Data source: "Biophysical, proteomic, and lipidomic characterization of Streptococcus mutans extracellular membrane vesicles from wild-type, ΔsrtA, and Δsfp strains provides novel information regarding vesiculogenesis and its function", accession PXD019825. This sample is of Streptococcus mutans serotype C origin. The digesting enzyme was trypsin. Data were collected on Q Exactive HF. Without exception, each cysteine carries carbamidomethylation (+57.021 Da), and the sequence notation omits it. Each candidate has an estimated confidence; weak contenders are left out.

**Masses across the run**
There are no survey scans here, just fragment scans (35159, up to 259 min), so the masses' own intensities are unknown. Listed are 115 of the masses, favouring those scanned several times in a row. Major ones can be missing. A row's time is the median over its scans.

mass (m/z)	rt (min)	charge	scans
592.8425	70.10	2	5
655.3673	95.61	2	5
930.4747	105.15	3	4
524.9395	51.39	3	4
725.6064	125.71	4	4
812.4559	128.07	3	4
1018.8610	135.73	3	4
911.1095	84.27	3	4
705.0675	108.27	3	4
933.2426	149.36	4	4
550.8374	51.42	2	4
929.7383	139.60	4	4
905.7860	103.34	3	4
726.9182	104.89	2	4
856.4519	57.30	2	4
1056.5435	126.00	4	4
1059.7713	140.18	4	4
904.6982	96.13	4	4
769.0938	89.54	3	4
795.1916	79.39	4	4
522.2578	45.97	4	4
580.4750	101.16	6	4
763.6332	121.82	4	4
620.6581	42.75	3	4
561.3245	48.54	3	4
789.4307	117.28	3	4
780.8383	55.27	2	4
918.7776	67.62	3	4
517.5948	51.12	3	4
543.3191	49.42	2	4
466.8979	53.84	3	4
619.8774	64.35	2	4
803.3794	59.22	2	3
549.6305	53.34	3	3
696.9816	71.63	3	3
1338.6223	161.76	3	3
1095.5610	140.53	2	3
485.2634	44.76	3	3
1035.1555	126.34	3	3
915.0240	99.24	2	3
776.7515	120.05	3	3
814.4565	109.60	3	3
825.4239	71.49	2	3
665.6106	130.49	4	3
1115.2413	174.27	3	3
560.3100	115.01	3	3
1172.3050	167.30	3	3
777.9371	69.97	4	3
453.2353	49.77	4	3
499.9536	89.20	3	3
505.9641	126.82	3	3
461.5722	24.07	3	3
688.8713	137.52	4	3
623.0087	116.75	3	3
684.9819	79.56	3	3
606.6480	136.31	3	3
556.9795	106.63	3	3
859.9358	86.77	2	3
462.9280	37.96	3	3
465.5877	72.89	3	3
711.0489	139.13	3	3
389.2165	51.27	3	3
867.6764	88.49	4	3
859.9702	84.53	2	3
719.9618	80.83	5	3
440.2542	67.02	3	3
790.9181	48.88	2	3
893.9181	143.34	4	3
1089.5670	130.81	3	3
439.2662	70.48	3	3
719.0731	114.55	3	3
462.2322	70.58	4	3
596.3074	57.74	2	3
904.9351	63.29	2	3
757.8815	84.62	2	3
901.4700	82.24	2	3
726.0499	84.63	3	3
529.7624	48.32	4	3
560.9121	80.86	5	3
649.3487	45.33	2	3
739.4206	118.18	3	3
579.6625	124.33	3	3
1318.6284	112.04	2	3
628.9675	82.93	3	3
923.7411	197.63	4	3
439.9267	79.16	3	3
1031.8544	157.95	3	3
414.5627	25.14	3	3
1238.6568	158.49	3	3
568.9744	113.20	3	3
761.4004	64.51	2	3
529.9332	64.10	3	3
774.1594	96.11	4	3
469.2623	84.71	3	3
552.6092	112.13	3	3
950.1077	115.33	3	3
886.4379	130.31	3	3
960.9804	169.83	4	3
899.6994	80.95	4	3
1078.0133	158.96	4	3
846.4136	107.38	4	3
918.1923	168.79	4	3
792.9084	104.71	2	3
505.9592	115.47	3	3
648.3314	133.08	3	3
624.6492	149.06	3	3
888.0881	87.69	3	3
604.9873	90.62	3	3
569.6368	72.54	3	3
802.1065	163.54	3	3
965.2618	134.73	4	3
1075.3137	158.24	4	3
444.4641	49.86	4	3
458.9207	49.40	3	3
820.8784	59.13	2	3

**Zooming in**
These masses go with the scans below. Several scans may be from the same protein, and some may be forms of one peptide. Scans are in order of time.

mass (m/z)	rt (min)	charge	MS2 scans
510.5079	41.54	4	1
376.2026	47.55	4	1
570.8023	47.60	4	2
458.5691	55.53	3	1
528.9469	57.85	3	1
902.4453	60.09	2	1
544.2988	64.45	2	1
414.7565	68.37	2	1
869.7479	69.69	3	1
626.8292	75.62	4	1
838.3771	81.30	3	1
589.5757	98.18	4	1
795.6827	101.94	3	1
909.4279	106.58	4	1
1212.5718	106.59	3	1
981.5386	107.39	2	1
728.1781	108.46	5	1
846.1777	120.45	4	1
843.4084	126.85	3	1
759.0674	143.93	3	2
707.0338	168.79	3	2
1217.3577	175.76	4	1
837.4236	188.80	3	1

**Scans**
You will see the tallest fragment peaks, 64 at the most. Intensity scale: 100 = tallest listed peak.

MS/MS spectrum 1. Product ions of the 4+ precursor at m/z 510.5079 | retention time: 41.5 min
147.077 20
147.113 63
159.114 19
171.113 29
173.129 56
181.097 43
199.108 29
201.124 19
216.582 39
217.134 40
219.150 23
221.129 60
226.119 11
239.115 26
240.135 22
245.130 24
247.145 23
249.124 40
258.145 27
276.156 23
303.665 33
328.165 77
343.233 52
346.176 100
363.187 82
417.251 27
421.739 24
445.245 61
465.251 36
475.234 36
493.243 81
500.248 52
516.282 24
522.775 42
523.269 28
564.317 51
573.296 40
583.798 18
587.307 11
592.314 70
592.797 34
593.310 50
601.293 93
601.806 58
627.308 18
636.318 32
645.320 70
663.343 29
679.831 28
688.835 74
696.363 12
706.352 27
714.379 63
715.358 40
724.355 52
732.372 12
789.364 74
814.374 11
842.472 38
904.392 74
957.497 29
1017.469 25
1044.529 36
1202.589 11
What it could be: {"FPTFVASSGTSDKITHSEK": "98%"}
Peak labels:
mz,ion
346.176,b3
601.293,y5
363.187,y3
493.243,b4
328.165,b3-H2O
688.835,y13++
645.320,y12++
592.314,b5
714.379,y6
147.113,y1
445.245,PTFV internal
221.129,TF-CO internal
601.806,y11++
724.355,y14++
343.233,KIT internal
500.248,y4
564.317,a5
181.097,PT-H2O internal
522.775,y9++
573.296,y10++
217.134,a2
249.124,TF internal
715.358,y14-H2O++
842.472,y7
465.251,a4
475.234,b4-H2O
1044.529,y9
592.797,y11-H2O++
636.318,y12-H2O++
957.497,y8
663.343,b6
199.108,PT internal
171.113,VA internal
679.831,y13-H2O++
258.145,y2-H2O
239.115,TH internal
421.739,y7++
245.130,b2
516.282,PTFVA internal
247.145,FV internal
219.150,FV-CO internal
276.156,y2
696.363,y6-H2O
732.372,b7-H2O
1202.589,y11

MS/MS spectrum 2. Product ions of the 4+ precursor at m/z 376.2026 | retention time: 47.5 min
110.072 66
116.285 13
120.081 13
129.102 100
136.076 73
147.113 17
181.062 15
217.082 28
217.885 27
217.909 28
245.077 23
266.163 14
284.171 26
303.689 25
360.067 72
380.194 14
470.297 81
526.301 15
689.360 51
What it could be: {"KLLDVDEYELHK": "90%"}
Peak labels:
mz,ion
129.102,y1-H2O
470.297,b4
136.076,imm. Y
110.072,imm. H
689.360,y5
217.082,DE-CO internal
284.171,y2
245.077,DE internal
147.113,y1
526.301,y4
380.194,ELH internal
266.163,y2-H2O

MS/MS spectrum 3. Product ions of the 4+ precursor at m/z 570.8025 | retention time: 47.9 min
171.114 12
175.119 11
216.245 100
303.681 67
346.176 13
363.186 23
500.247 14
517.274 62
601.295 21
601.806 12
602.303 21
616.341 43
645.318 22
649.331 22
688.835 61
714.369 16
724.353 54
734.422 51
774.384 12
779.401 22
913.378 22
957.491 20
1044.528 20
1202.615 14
Against scan 1, this peptide measures about 241.18 Da heavier. The peaks in common include that scan's y6, y8, y9, y11, y11++, y12++, y13++ and y14++. Moved by the same mass: scan 1's b4 to 734.422 (b6 here).
What it could be: {"LKFPTFVASSGTSDKITHSEK": "99%"}
Peak labels:
mz,ion
688.835,y13++
724.353,y14++
734.422,b6
363.186,y3
645.318,y12++
601.295,y5
1044.528,y9
957.491,y8
714.369,y6
1202.615,y11
500.247,y4
346.176,FPT internal
601.806,y11++
171.114,VA internal

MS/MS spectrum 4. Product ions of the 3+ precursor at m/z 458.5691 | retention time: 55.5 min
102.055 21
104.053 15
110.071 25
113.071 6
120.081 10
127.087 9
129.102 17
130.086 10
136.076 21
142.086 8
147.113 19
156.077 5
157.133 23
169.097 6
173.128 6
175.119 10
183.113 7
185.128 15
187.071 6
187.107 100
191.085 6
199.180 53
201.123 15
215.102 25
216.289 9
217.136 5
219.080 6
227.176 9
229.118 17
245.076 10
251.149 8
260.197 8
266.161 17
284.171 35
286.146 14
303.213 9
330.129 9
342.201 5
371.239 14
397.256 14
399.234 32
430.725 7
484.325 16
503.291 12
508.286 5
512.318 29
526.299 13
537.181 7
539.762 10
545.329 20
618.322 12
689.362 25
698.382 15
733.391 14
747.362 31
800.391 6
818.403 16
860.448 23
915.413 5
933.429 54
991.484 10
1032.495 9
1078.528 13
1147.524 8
Compared with scan 2, the neutral mass is about 128.10 Da lighter. Shared peaks include scan 2's y1, y2, y4 and y5. Moved by the same mass: scan 2's b4 to 342.201 (b3 here).
What it could be: {"LLDVDEYELHK": "99%"}
Peak labels:
mz,ion
933.429,y7
199.180,a2
284.171,y2
689.362,y5
110.071,imm. H
102.055,imm. E
136.076,imm. Y
147.113,y1
129.102,y1-H2O
266.161,y2-H2O
818.403,y6
397.256,y3
526.299,y4
130.086,y1-NH3
227.176,b2
330.129,DVD internal
1032.495,y8
1147.524,y9
537.181,DEYE internal
800.391,y6-H2O
915.413,y7-H2O
508.286,y4-H2O
342.201,b3
Looks chimeric with: IALSMIEDAEKR (3+, m/z 459.25): y1 175.119, b2 185.128, y2 303.213, y4 503.291, y5 618.322, y6 747.362, y7 860.448, y8 991.484

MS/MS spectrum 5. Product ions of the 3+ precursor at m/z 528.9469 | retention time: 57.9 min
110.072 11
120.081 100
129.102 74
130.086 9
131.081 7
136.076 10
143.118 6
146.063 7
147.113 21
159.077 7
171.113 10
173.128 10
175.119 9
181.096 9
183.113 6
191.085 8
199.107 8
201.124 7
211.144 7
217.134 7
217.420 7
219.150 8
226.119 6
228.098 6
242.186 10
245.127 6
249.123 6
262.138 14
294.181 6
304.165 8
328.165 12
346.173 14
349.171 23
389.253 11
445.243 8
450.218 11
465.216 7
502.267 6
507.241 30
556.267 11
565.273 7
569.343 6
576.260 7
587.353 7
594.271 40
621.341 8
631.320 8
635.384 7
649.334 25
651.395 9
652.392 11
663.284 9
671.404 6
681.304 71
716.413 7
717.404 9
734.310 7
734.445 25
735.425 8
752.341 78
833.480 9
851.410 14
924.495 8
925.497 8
What it could be: {"LKFPTFVASSGTSDK": "99%"}
Peak labels:
mz,ion
120.081,imm. F
752.341,y8
129.102,y1-H2O
681.304,y7
594.271,y6
507.241,y5
349.171,y3
147.113,y1
346.173,FPT internal
851.410,y9
262.138,y2
328.165,FPT-H2O internal
450.218,y4
389.253,b3
242.186,b2
171.113,VA internal
130.086,y1-NH3
181.096,PT-H2O internal
445.243,PTFV internal
199.107,PT internal
131.081,AS-CO internal
217.134,FP-CO internal
716.413,b6-H2O
576.260,y6-H2O
159.077,AS internal
587.353,b5
569.343,b5-H2O
294.181,b5++
245.127,FP internal
143.118,VA-CO internal
249.123,TF internal

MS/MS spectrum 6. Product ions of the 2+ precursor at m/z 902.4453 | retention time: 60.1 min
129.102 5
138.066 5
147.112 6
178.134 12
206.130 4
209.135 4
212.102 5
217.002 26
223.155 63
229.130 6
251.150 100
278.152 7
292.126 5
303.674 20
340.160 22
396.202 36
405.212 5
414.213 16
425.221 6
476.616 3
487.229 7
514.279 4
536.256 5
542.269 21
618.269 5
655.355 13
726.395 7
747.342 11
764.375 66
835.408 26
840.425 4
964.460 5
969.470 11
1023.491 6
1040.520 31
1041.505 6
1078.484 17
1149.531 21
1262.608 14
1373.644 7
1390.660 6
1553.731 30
What it could be: {"HLYQLANEAPNQFMK": "99%"}
Peak labels:
mz,ion
251.150,b2
764.375,y6
223.155,a2
396.202,b3-H2O
1040.520,b9
1553.731,y13
835.408,y7
340.160,PNQ internal
1149.531,y10
542.269,b4
1078.484,y9
414.213,b3
1262.608,y11
655.355,b5
747.342,y6-NH3
969.470,b8
278.152,y2
726.395,b6
1373.644,y12-NH3
487.229,PNQF internal
147.112,y1
1023.491,b9-NH3
425.221,y3
1390.660,y12
292.126,YQ internal
405.212,LYQ internal
964.460,y8
618.269,PNQFM internal
129.102,y1-H2O
536.256,y4-NH3
212.102,PN internal
514.279,a4
840.425,b7

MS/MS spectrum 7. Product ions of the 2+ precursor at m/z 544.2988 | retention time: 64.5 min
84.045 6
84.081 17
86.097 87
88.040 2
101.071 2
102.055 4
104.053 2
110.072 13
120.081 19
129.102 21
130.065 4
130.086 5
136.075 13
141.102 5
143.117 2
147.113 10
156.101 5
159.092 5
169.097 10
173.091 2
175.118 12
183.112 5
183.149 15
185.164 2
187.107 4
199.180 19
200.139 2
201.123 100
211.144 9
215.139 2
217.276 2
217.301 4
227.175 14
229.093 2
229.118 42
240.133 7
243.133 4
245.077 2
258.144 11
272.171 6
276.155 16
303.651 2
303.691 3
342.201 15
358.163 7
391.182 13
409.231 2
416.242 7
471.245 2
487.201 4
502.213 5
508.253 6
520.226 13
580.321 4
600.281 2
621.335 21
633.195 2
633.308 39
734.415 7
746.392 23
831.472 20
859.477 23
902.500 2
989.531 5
What it could be: {"DILIIEDEK": "99%"}
Peak labels:
mz,ion
201.123,a2
86.097,imm. L/I
229.118,b2
633.308,y5
859.477,y7
746.392,y6
129.102,y1-H2O
199.180,IL-CO internal
84.081,imm. K-NH3
276.155,y2
342.201,b3
227.175,IL internal
520.226,y4
391.182,y3
258.144,y2-H2O
147.113,y1
358.163,IED internal
84.045,imm. E-H2O
130.086,y1-NH3
502.213,y4-H2O
243.133,IE internal
102.055,imm. E
487.201,IEDE internal
471.245,IIED internal
245.077,ED internal
88.040,a1
215.139,IE-CO internal
Looks chimeric with: VSAPIIAFDR (2+, m/z 544.81): y1 175.118, b2 187.107, y4 508.253, y5 621.335, y6 734.415, y7 831.472

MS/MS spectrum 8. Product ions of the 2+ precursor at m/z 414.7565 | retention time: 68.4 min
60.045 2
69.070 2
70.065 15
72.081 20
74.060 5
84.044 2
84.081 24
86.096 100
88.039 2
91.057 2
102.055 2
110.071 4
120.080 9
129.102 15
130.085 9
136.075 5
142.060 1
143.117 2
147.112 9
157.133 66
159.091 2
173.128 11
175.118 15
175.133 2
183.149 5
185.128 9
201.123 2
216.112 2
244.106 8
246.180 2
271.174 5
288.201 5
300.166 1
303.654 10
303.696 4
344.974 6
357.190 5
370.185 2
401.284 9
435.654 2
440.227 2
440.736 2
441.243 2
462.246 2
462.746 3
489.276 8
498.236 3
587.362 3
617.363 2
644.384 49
What it could be: {"AIGWILR": "99%"}
Peak labels:
mz,ion
86.096,imm. L/I
157.133,a2
644.384,y5
175.118,y1
185.128,b2
401.284,y3
244.106,GW internal
271.174,y2-NH3
357.190,IGW internal
288.201,y2
587.362,y4
159.091,imm. W
216.112,GW-CO internal

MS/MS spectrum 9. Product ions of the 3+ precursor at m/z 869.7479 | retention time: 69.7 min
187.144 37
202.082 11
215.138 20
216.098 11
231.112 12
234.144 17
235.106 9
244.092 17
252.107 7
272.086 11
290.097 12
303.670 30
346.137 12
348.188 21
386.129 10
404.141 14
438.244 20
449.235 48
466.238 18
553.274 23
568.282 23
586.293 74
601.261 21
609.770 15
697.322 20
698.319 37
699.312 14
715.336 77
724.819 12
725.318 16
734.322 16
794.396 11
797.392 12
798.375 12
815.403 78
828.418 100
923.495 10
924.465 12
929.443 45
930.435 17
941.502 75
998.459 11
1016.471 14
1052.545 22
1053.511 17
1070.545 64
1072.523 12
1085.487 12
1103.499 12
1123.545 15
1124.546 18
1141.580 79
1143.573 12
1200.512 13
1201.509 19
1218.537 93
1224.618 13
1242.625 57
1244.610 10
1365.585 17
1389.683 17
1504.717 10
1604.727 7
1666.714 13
What it could be: {"TLNHSYVNSSDFTAELLEHTNSK": "99%"}
Peak labels:
mz,ion
828.418,y7
1218.537,b11
1141.580,y10
815.403,b7
715.336,y6
941.502,y8
586.293,y5
1070.545,y9
1242.625,y11
449.235,y4
929.443,b8
698.319,b6-H2O
187.144,a2
568.282,y5-H2O
553.274,b5
1052.545,y9-H2O
601.261,b11-NH3++
348.188,y3
215.138,b2
697.322,y6-H2O
438.244,a4
1201.509,b11-NH3
1124.546,y10-NH3
466.238,b4
1053.511,y9-NH3
1365.585,b12
1389.683,y12
234.144,y2
725.318,b13-NH3++
609.770,b11++
1016.471,b9
699.312,b6-NH3
404.141,NSSD internal
1224.618,y11-H2O
1200.512,b11-H2O
1666.714,b15
797.392,b7-H2O
798.375,b7-NH3
724.819,b13-H2O++
924.465,y8-NH3
290.097,SSD internal
1103.499,b10
1085.487,b10-H2O
216.098,TN internal
202.082,NS internal
998.459,b9-H2O
272.086,SSD-H2O internal
1504.717,y13
923.495,y8-H2O
252.107,NH internal

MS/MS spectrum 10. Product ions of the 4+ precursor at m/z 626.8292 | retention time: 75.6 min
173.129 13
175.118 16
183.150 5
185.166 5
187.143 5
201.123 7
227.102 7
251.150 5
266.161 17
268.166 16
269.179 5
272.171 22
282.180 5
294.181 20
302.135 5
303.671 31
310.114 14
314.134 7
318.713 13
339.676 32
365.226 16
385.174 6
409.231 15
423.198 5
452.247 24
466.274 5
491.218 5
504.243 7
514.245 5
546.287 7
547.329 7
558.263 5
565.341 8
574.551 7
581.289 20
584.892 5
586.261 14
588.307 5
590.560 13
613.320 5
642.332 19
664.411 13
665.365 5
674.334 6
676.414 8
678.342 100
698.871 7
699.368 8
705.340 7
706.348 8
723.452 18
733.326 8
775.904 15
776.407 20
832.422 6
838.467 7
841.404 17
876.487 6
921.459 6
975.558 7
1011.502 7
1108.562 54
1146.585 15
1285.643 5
What it could be: {"HKVTVVFYGDHLPGLYPESAFK": "99%"}
Peak labels:
mz,ion
678.342,y6
1108.562,y10
339.676,y6++
452.247,y4
294.181,y2
776.407,b14++ isotope
581.289,y5
642.332,b11++
266.161,b2
841.404,y7
365.226,b3
268.166,LPG internal
1146.585,b10
775.904,b14++
310.114,GDH internal
173.129,VT-CO internal
664.411,b6
565.341,b5
699.368,b12++ isotope
698.871,b12++
314.134,PES internal
1011.502,y9
227.102,PE internal
201.123,VT internal
547.329,b5-H2O
466.274,b4
423.198,GDHL internal
251.150,HL internal

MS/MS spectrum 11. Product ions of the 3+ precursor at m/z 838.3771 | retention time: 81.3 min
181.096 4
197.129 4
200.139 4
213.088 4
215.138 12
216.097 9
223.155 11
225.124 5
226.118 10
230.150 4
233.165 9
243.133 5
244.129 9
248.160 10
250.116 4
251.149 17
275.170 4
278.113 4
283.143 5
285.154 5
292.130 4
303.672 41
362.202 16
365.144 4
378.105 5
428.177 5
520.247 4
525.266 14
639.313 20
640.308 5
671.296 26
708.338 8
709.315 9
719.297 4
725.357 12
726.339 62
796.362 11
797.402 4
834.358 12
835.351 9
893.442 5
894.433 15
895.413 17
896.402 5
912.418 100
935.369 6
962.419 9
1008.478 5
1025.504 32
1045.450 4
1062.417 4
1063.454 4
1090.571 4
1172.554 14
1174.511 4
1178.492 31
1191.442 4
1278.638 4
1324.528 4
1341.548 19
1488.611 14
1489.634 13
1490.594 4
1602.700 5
What it could be: {"KDPDSQYQTDYFIWSNYNTK": "99%"}
Peak labels:
mz,ion
912.418,y7
726.339,y6
1025.504,y8
1178.492,b10
671.296,b6
639.313,y5
1341.548,b11
362.202,y3
525.266,y4
1488.611,b12
834.358,b7
248.160,y2
226.118,b2-H2O
244.129,b2
216.097,SQ internal
962.419,b8
709.315,y6-NH3
708.338,y6-H2O
1008.478,y8-NH3
428.177,PDSQ internal
1063.454,b9
250.116,NY-CO internal
365.144,SNY internal
719.297,PDSQYQ internal
213.088,DP internal
292.130,QY internal
1045.450,b9-H2O
1324.528,b11-NH3
230.150,y2-H2O
278.113,NY internal

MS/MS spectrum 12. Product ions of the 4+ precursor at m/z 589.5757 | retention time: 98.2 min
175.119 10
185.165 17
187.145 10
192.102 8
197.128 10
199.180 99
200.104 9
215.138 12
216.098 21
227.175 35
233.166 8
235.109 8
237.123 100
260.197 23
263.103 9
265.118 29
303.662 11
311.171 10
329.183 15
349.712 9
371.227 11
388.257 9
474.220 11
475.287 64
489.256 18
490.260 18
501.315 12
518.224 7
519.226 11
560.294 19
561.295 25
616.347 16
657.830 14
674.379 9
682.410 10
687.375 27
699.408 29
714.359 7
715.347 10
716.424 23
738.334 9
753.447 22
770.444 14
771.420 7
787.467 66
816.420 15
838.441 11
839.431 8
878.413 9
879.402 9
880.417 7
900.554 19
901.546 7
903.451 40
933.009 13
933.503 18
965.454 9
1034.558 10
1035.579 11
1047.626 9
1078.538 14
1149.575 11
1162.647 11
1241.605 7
What it could be: {"LLTYTDKETKDFLAQLSQLK": "99%"}
Peak labels:
mz,ion
199.180,a2
787.467,y7
475.287,y4
227.175,b2
699.408,y6-NH3
716.424,y6
260.197,y2
900.554,y8
933.503,y16++ isotope
329.183,QLS internal
770.444,y7-NH3
933.009,y16++
474.220,TDKE internal
371.227,y3-NH3
1162.647,y10
311.171,QLS-H2O internal
1047.626,y9
349.712,y6-H2O++
388.257,y3
Looks chimeric with: KTPLLEALSEADNVLR (3+, m/z 590.33): y1 175.119, y4 501.315, b6 682.410, y6 687.375, b7 753.447, y7 816.420, y8 903.451

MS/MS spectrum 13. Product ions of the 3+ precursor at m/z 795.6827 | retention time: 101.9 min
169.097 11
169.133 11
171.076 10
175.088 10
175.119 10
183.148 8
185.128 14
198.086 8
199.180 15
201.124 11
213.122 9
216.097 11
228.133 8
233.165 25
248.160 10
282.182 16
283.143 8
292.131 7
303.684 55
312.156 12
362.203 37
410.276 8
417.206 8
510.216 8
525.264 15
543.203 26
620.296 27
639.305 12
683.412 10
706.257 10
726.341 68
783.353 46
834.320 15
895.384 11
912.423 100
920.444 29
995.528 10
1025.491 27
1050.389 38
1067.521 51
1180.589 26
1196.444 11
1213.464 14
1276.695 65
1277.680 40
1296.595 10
Against scan 11, the neutral mass is about 128.08 Da lighter. The peaks in common include that scan's y2, y3, y4, y5, y6, y7 and y8. Moved by the same mass: that scan's b6 to 543.203 (b5 here), b8 to 834.320 (b7 here), b10 to 1050.389 (b9 here), b11 to 1213.464 (b10 here).
What it could be: {"DPDSQYQTDYFIWSNYNTK": "99%"}
Peak labels:
mz,ion
912.423,y7
726.341,y6
1050.389,b9
362.203,y3
1025.491,y8
543.203,b5
525.264,y4
834.320,b7
1213.464,b10
639.305,y5
895.384,y7-NH3
1196.444,b10-NH3
706.257,b6
248.160,y2

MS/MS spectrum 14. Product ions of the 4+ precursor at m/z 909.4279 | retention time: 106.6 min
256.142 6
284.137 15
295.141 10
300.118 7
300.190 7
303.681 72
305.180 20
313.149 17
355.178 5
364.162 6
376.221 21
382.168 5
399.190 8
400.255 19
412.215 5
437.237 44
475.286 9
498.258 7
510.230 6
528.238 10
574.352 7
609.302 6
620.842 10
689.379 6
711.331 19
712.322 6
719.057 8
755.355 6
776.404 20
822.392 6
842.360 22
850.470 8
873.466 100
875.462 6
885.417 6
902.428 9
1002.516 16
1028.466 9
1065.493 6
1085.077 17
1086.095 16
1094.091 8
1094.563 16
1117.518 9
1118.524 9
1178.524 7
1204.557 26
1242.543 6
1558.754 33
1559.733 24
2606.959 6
What it could be: {"INPSQSQFFSVMTMQNHVPWASDEPSDVVATGK": "90%"}
Peak labels:
mz,ion
873.466,y9
437.237,y9++
1558.754,y15
1204.557,y12
376.221,y4
305.180,y3
776.404,y8
313.149,PSQ internal
1002.516,y10
284.137,PW internal
295.141,FF internal
528.238,PSQSQ internal
475.286,y5
902.428,b8
1118.524,b10-H2O
1117.518,y11
574.352,y6
300.118,PSD internal
609.302,b6-H2O
755.355,b7
256.142,PW-CO internal
510.230,SQFF internal
689.379,y7
885.417,b8-NH3
412.215,b4

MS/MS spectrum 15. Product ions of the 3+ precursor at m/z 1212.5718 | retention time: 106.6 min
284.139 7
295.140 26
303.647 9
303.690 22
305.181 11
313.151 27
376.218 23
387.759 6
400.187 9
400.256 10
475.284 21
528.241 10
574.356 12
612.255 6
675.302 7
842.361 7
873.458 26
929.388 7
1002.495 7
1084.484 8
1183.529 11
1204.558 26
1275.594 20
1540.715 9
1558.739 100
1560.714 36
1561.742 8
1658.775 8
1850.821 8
What it could be: {"INPSQSQFFSVMTMQNHVPWASDEPSDVVATGK selected as M+1": "80%", "IN[+0.9840]PSQSQFFSVMTMQNHVPWASDEPSDVVATGK": "5%"}
Peak labels under the best match:
mz,ion
1558.739,y15
313.151,PSQ internal
295.140,FF internal
873.458,y9
1204.558,y12
376.218,y4
475.284,y5
1275.594,y13
574.356,y6
305.181,y3
528.241,PSQSQ internal
1540.715,y15-H2O
1084.484,y20++
675.302,PSQSQF internal
1002.495,y10
284.139,PW internal

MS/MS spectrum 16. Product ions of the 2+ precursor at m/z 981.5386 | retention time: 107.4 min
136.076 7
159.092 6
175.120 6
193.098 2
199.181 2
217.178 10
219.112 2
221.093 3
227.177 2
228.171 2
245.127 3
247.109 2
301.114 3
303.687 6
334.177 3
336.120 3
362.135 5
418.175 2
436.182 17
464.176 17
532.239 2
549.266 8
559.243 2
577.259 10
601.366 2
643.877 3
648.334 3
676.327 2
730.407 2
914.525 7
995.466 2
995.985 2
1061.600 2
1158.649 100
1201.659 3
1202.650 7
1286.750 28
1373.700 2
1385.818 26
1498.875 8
What it could be: {"GADGYIVKPFAIEELLAR": "99%"}
Peak labels:
mz,ion
1158.649,y10
1286.750,y11
1385.818,y12
436.182,a5
464.176,b5
577.259,b6
1498.875,y13
549.266,a6
136.076,imm. Y
914.525,y8
175.120,y1
334.177,GYI internal
643.877,y11++
221.093,GY internal
301.114,b4
336.120,DGY internal
245.127,PF internal
648.334,a7
228.171,VK internal
676.327,b7
559.243,b6-H2O
730.407,y6
1061.600,y9
601.366,y5
199.181,LL-CO internal
219.112,FA internal
193.098,GY-CO internal
227.177,LL internal

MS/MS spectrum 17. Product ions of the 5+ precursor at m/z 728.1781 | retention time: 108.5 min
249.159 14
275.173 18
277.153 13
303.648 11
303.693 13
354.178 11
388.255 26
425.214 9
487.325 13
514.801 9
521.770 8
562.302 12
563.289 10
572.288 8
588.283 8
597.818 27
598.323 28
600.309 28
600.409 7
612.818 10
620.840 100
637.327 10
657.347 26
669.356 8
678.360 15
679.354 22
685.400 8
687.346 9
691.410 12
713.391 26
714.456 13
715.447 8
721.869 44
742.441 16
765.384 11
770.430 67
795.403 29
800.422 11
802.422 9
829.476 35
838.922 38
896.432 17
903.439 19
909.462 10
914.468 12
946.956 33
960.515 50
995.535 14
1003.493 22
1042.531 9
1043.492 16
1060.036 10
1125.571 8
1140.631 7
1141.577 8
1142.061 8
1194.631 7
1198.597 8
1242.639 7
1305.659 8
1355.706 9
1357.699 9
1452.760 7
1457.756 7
What it could be: {"VRTENISNQTVIYILSESFSDPDRVQGVNLSR": "99%"}
Peak labels:
mz,ion
620.840,y11++
721.869,y13++
838.922,y15++
946.956,y17++
795.403,y14++
600.309,b5
713.391,b6
1003.493,y18++
903.439,y16++
678.360,b12++
249.159,IY-CO internal
277.153,IY internal
914.468,b8
800.422,b7
563.289,b10-H2O++
1060.036,y19++
612.818,b11-H2O++
1042.531,b9
1355.706,b12
514.801,y9++
1125.571,b10-H2O
521.770,b9++
685.400,a6
572.288,b10++
1141.577,b20++
669.356,b12-H2O++
1242.639,b11

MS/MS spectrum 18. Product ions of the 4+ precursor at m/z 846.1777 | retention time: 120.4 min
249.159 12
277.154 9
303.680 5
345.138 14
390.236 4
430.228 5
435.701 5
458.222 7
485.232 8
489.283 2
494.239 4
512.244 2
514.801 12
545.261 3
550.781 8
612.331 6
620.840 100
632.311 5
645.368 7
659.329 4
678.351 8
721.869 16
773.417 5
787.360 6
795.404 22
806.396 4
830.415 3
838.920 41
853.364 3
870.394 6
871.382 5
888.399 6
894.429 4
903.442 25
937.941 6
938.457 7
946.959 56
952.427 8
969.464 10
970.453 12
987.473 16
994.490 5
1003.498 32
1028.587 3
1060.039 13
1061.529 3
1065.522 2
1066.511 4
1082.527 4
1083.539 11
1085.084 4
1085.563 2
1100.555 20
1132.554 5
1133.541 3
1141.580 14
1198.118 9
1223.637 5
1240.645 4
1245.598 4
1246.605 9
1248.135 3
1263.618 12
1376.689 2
Against scan 17, this peptide measures about 255.17 Da lighter. Recurring here: scan 17's y11++, y13++, y14++, y15++, y16++, y17++, y18++ and y19++. Moved by the same mass: scan 17's b5 to 345.138 (b3 here), b6 to 458.222 (b4 here), b7 to 545.261 (b5 here), b9 to 787.360 (b7 here), b11 to 987.473 (b9 here).
What it could be: {"TENISNQTVIYILSESFSDPDRVQGVNLSR": "99%"}
Peak labels:
mz,ion
620.840,y11++
946.959,y17++
838.920,y15++
1003.498,y18++
903.442,y16++
795.404,y14++
1100.555,b10
721.869,y13++
987.473,b9
345.138,b3
1141.580,y20++
1060.039,y19++
514.801,y9++
1263.618,b11
970.453,b9-NH3
249.159,IY-CO internal
1083.539,b10-NH3
969.464,b9-H2O
1246.605,b11-NH3
277.154,IY internal
1198.118,y21++
678.351,y12++
645.368,y6
458.222,b4
938.457,y17-NH3++
888.399,b8
937.941,y17-H2O++
787.360,b7
870.394,b8-H2O
612.331,y11-NH3++
430.228,a4
1132.554,y20-H2O++
871.382,b8-NH3
994.490,y18-H2O++
1223.637,y11-NH3
773.417,y7
390.236,IYI internal
894.429,y16-H2O++
1245.598,b11-H2O
1028.587,y9
830.415,y15-NH3++
545.261,b5
1376.689,b12
489.283,y4

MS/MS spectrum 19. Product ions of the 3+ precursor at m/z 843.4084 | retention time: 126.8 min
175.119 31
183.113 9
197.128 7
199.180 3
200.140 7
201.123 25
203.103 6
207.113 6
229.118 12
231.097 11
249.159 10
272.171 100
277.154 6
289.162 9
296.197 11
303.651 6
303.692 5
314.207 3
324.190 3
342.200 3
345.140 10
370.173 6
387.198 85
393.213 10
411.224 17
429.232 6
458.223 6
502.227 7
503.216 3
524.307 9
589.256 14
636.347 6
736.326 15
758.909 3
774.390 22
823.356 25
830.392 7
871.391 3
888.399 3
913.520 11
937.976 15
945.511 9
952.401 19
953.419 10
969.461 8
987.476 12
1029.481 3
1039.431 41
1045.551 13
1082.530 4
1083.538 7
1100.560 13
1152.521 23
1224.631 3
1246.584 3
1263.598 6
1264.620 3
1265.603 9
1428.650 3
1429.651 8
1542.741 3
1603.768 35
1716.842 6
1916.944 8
Relative to scan 18, this peptide measures about 853.48 Da lighter. Recurring here: scan 18's b3, b4, b8, b9 and b10.
What it could be: {"TENISNQTVIYILSESFSDPDR": "99%"}
Peak labels:
mz,ion
387.198,y3
1039.431,y9
175.119,y1
823.356,y7
201.123,IS internal
1152.521,y10
952.401,y8
736.326,y6
589.256,y5
1100.560,b10
987.476,b9
296.197,TVI-H2O internal
231.097,b2
345.140,b3
249.159,IY-CO internal
1265.603,y11
183.113,IS-H2O internal
969.461,b9-H2O
502.227,y4
1083.538,b10-NH3
277.154,IY internal
370.173,y3-NH3
203.103,a2
458.223,b4
1082.530,b10-H2O
1428.650,y12
1246.584,b11-NH3
888.399,b8
314.207,TVI internal
871.391,b8-NH3

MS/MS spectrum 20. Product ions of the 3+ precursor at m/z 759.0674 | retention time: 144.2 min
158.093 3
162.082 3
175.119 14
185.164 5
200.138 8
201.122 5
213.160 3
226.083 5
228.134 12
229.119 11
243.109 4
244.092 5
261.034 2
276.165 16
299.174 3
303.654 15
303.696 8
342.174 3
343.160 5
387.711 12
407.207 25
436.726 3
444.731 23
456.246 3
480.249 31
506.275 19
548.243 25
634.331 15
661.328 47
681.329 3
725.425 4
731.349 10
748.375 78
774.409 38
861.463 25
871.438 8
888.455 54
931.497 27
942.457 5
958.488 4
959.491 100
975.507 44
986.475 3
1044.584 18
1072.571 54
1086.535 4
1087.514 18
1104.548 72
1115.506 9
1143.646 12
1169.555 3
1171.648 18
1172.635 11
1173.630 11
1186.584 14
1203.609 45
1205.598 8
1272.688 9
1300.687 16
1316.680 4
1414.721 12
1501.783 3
What it could be: {"REFDLLNALVENINQVMTR": "99%"}
Peak labels:
mz,ion
959.491,b8
748.375,y6
1104.548,y9
888.455,b7
1072.571,b9
661.328,b5
1203.609,y10
975.507,y8
774.409,b6
480.249,b8++
931.497,a8
861.463,y7
407.207,y3
548.243,b4
444.731,b7++
506.275,y4
1044.584,a9
1087.514,y9-NH3
1171.648,b10
276.165,y2
1300.687,b11
634.331,y5
175.119,y1
1186.584,y10-NH3
228.134,LN internal
1414.721,b12
387.711,b6++
1143.646,a10
229.119,DL internal
731.349,y6-NH3
1272.688,a11
871.438,b7-NH3
200.138,LN-CO internal
942.457,b8-NH3
244.092,EN internal
185.164,LV-CO internal
343.160,VEN internal
201.122,DL-CO internal
226.083,EN-H2O internal
243.109,NQ internal
1316.680,y11
958.488,y8-NH3
1086.535,y9-H2O
213.160,LV internal
1501.783,y13
158.093,y1-NH3
456.246,DLLN internal
342.174,NIN internal

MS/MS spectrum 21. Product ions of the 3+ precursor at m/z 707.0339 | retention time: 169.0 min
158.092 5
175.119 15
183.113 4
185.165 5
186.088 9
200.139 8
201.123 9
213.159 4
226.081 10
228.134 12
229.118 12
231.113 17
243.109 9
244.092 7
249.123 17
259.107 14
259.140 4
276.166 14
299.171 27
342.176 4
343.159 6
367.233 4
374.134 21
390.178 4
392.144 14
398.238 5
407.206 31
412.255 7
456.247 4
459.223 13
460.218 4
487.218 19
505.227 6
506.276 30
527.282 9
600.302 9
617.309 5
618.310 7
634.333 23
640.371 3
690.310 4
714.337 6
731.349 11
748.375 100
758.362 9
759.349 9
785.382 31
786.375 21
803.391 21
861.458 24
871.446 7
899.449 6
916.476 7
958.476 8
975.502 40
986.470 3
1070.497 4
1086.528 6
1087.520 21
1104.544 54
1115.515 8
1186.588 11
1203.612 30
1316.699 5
Relative to scan 20, the neutral mass is about 156.10 Da lighter. Recurring here: scan 20's y4, y5, y6, y7, y8, y9, y10 and y11. Shifted by that mass: scan 20's b4 to 392.144 (b3 here), b5 to 505.227 (b4 here), b6 to 618.310 (b5 here), b8 to 803.391 (b7 here), b9 to 916.476 (b8 here).
What it could be: {"EFDLLNALVENINQVMTR": "99%"}
Peak labels:
mz,ion
748.375,y6
1104.544,y9
975.502,y8
407.206,y3
785.382,b7-H2O
506.276,y4
1203.612,y10
299.171,LNA internal
861.458,y7
634.333,y5
374.134,b3-H2O
1087.520,y9-NH3
803.391,b7
487.218,b4-H2O
249.123,a2
175.119,y1
259.107,b2-H2O
276.166,y2
392.144,b3
228.134,LN internal
229.118,DL internal
731.349,y6-NH3
1186.588,y10-NH3
226.081,EN-H2O internal
201.123,DL-CO internal
600.302,b5-H2O
186.088,NA internal
243.109,NQ internal
958.476,y8-NH3
200.139,LN-CO internal
618.310,b5
916.476,b8
412.255,LLNA internal
244.092,EN internal
505.227,b4
714.337,b6-H2O
1086.528,y9-H2O
899.449,b8-NH3
343.159,VEN internal
398.238,NALV internal
617.309,y5-NH3
158.092,y1-NH3
1316.699,y11
185.165,LV-CO internal
259.140,y2-NH3
460.218,QVMT internal
456.247,DLLN internal
213.159,LV internal
390.178,y3-NH3
342.176,NIN internal

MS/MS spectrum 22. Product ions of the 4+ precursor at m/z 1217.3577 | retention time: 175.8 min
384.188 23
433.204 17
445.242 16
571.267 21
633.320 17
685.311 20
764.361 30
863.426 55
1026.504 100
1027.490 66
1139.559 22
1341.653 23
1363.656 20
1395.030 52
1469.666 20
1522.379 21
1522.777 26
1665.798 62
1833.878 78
What it could be: unknown

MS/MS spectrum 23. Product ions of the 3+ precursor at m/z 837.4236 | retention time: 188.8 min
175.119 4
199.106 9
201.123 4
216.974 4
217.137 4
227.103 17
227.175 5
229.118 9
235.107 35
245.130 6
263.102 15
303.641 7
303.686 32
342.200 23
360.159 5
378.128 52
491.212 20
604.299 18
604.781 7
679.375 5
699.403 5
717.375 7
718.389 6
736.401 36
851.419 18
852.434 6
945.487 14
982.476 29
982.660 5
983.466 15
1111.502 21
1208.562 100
What it could be: {"DFDLILLDLMLPEMDGYEVIR": "99%"}
Peak labels:
mz,ion
1208.562,y10
378.128,b3
736.401,y6
235.107,a2
982.476,y8
342.200,DLI internal
1111.502,y9
491.212,b4
851.419,y7
604.299,b5
227.103,PE internal
263.102,b2
945.487,b8
229.118,DL internal
199.106,PE-CO internal
604.781,y10++
717.375,b6
718.389,y6-H2O
245.130,LM internal
227.175,LI internal
679.375,y5
360.159,DLM internal
217.137,LM-CO internal
175.119,y1
201.123,DL-CO internal

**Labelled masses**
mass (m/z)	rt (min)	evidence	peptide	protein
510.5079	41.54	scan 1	FPTFVASSGTSDKITHSEK	ORF7
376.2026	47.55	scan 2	KLLDVDEYELHK	SMU_1781
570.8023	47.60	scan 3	LKFPTFVASSGTSDKITHSEK	ORF7
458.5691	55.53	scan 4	LLDVDEYELHK	SMU_1781
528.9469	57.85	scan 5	LKFPTFVASSGTSDK	ORF7
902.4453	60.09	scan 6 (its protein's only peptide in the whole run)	HLYQLANEAPNQFMK	Amino acid permease (A0AAX1K3E6) (rests on one peptide)
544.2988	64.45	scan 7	DILIIEDEK	gcrR
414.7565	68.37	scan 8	AIGWILR	DNA alkylation repair protein (A0AAX1K566)
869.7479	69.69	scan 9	TLNHSYVNSSDFTAELLEHTNSK	ORF7
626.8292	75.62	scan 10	HKVTVVFYGDHLPGLYPESAFK	ORF7
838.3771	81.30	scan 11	KDPDSQYQTDYFIWSNYNTK	ORF7
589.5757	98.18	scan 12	LLTYTDKETKDFLAQLSQLK	ORF7
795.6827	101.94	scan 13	DPDSQYQTDYFIWSNYNTK	ORF7
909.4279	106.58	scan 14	INPSQSQFFSVMTMQNHVPWASDEPSDVVATGK	ORF7
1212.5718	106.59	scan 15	INPSQSQFFSVMTMQNHVPWASDEPSDVVATGK selected as M+1 (uncertain)	ORF7
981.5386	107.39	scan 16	GADGYIVKPFAIEELLAR	gcrR
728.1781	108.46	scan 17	VRTENISNQTVIYILSESFSDPDRVQGVNLSR	ORF7
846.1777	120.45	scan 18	TENISNQTVIYILSESFSDPDRVQGVNLSR	ORF7
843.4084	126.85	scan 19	TENISNQTVIYILSESFSDPDR	ORF7
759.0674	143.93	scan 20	REFDLLNALVENINQVMTR	gcrR
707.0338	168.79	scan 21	EFDLLNALVENINQVMTR	gcrR
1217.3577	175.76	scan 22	not assigned	-
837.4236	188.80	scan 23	DFDLILLDLMLPEMDGYEVIR	gcrR

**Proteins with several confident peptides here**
- Scans 1, 3, 5, 9, 10, 11, 12, 13, 14, 15, 17, 18 and 19: 12 peptides of ORF7 protein (ORF7, O82879). These scans cover residues 452-483, 576-596, 614-646 and 662-746 of its 803 residues.
- Scans 2 and 4: 2 peptides of Nucleoside triphosphate/diphosphate phosphatase (SMU_1781, Q8DSK1). These scans cover residues 117-128 of its 177 residues.
- Scans 7, 16, 20, 21 and 23: 5 peptides of Transcriptional regulatory protein DltR (gcrR, Q9S151). These scans cover residues 4-12, 46-66, 95-112 and 159-177 of its 230 residues.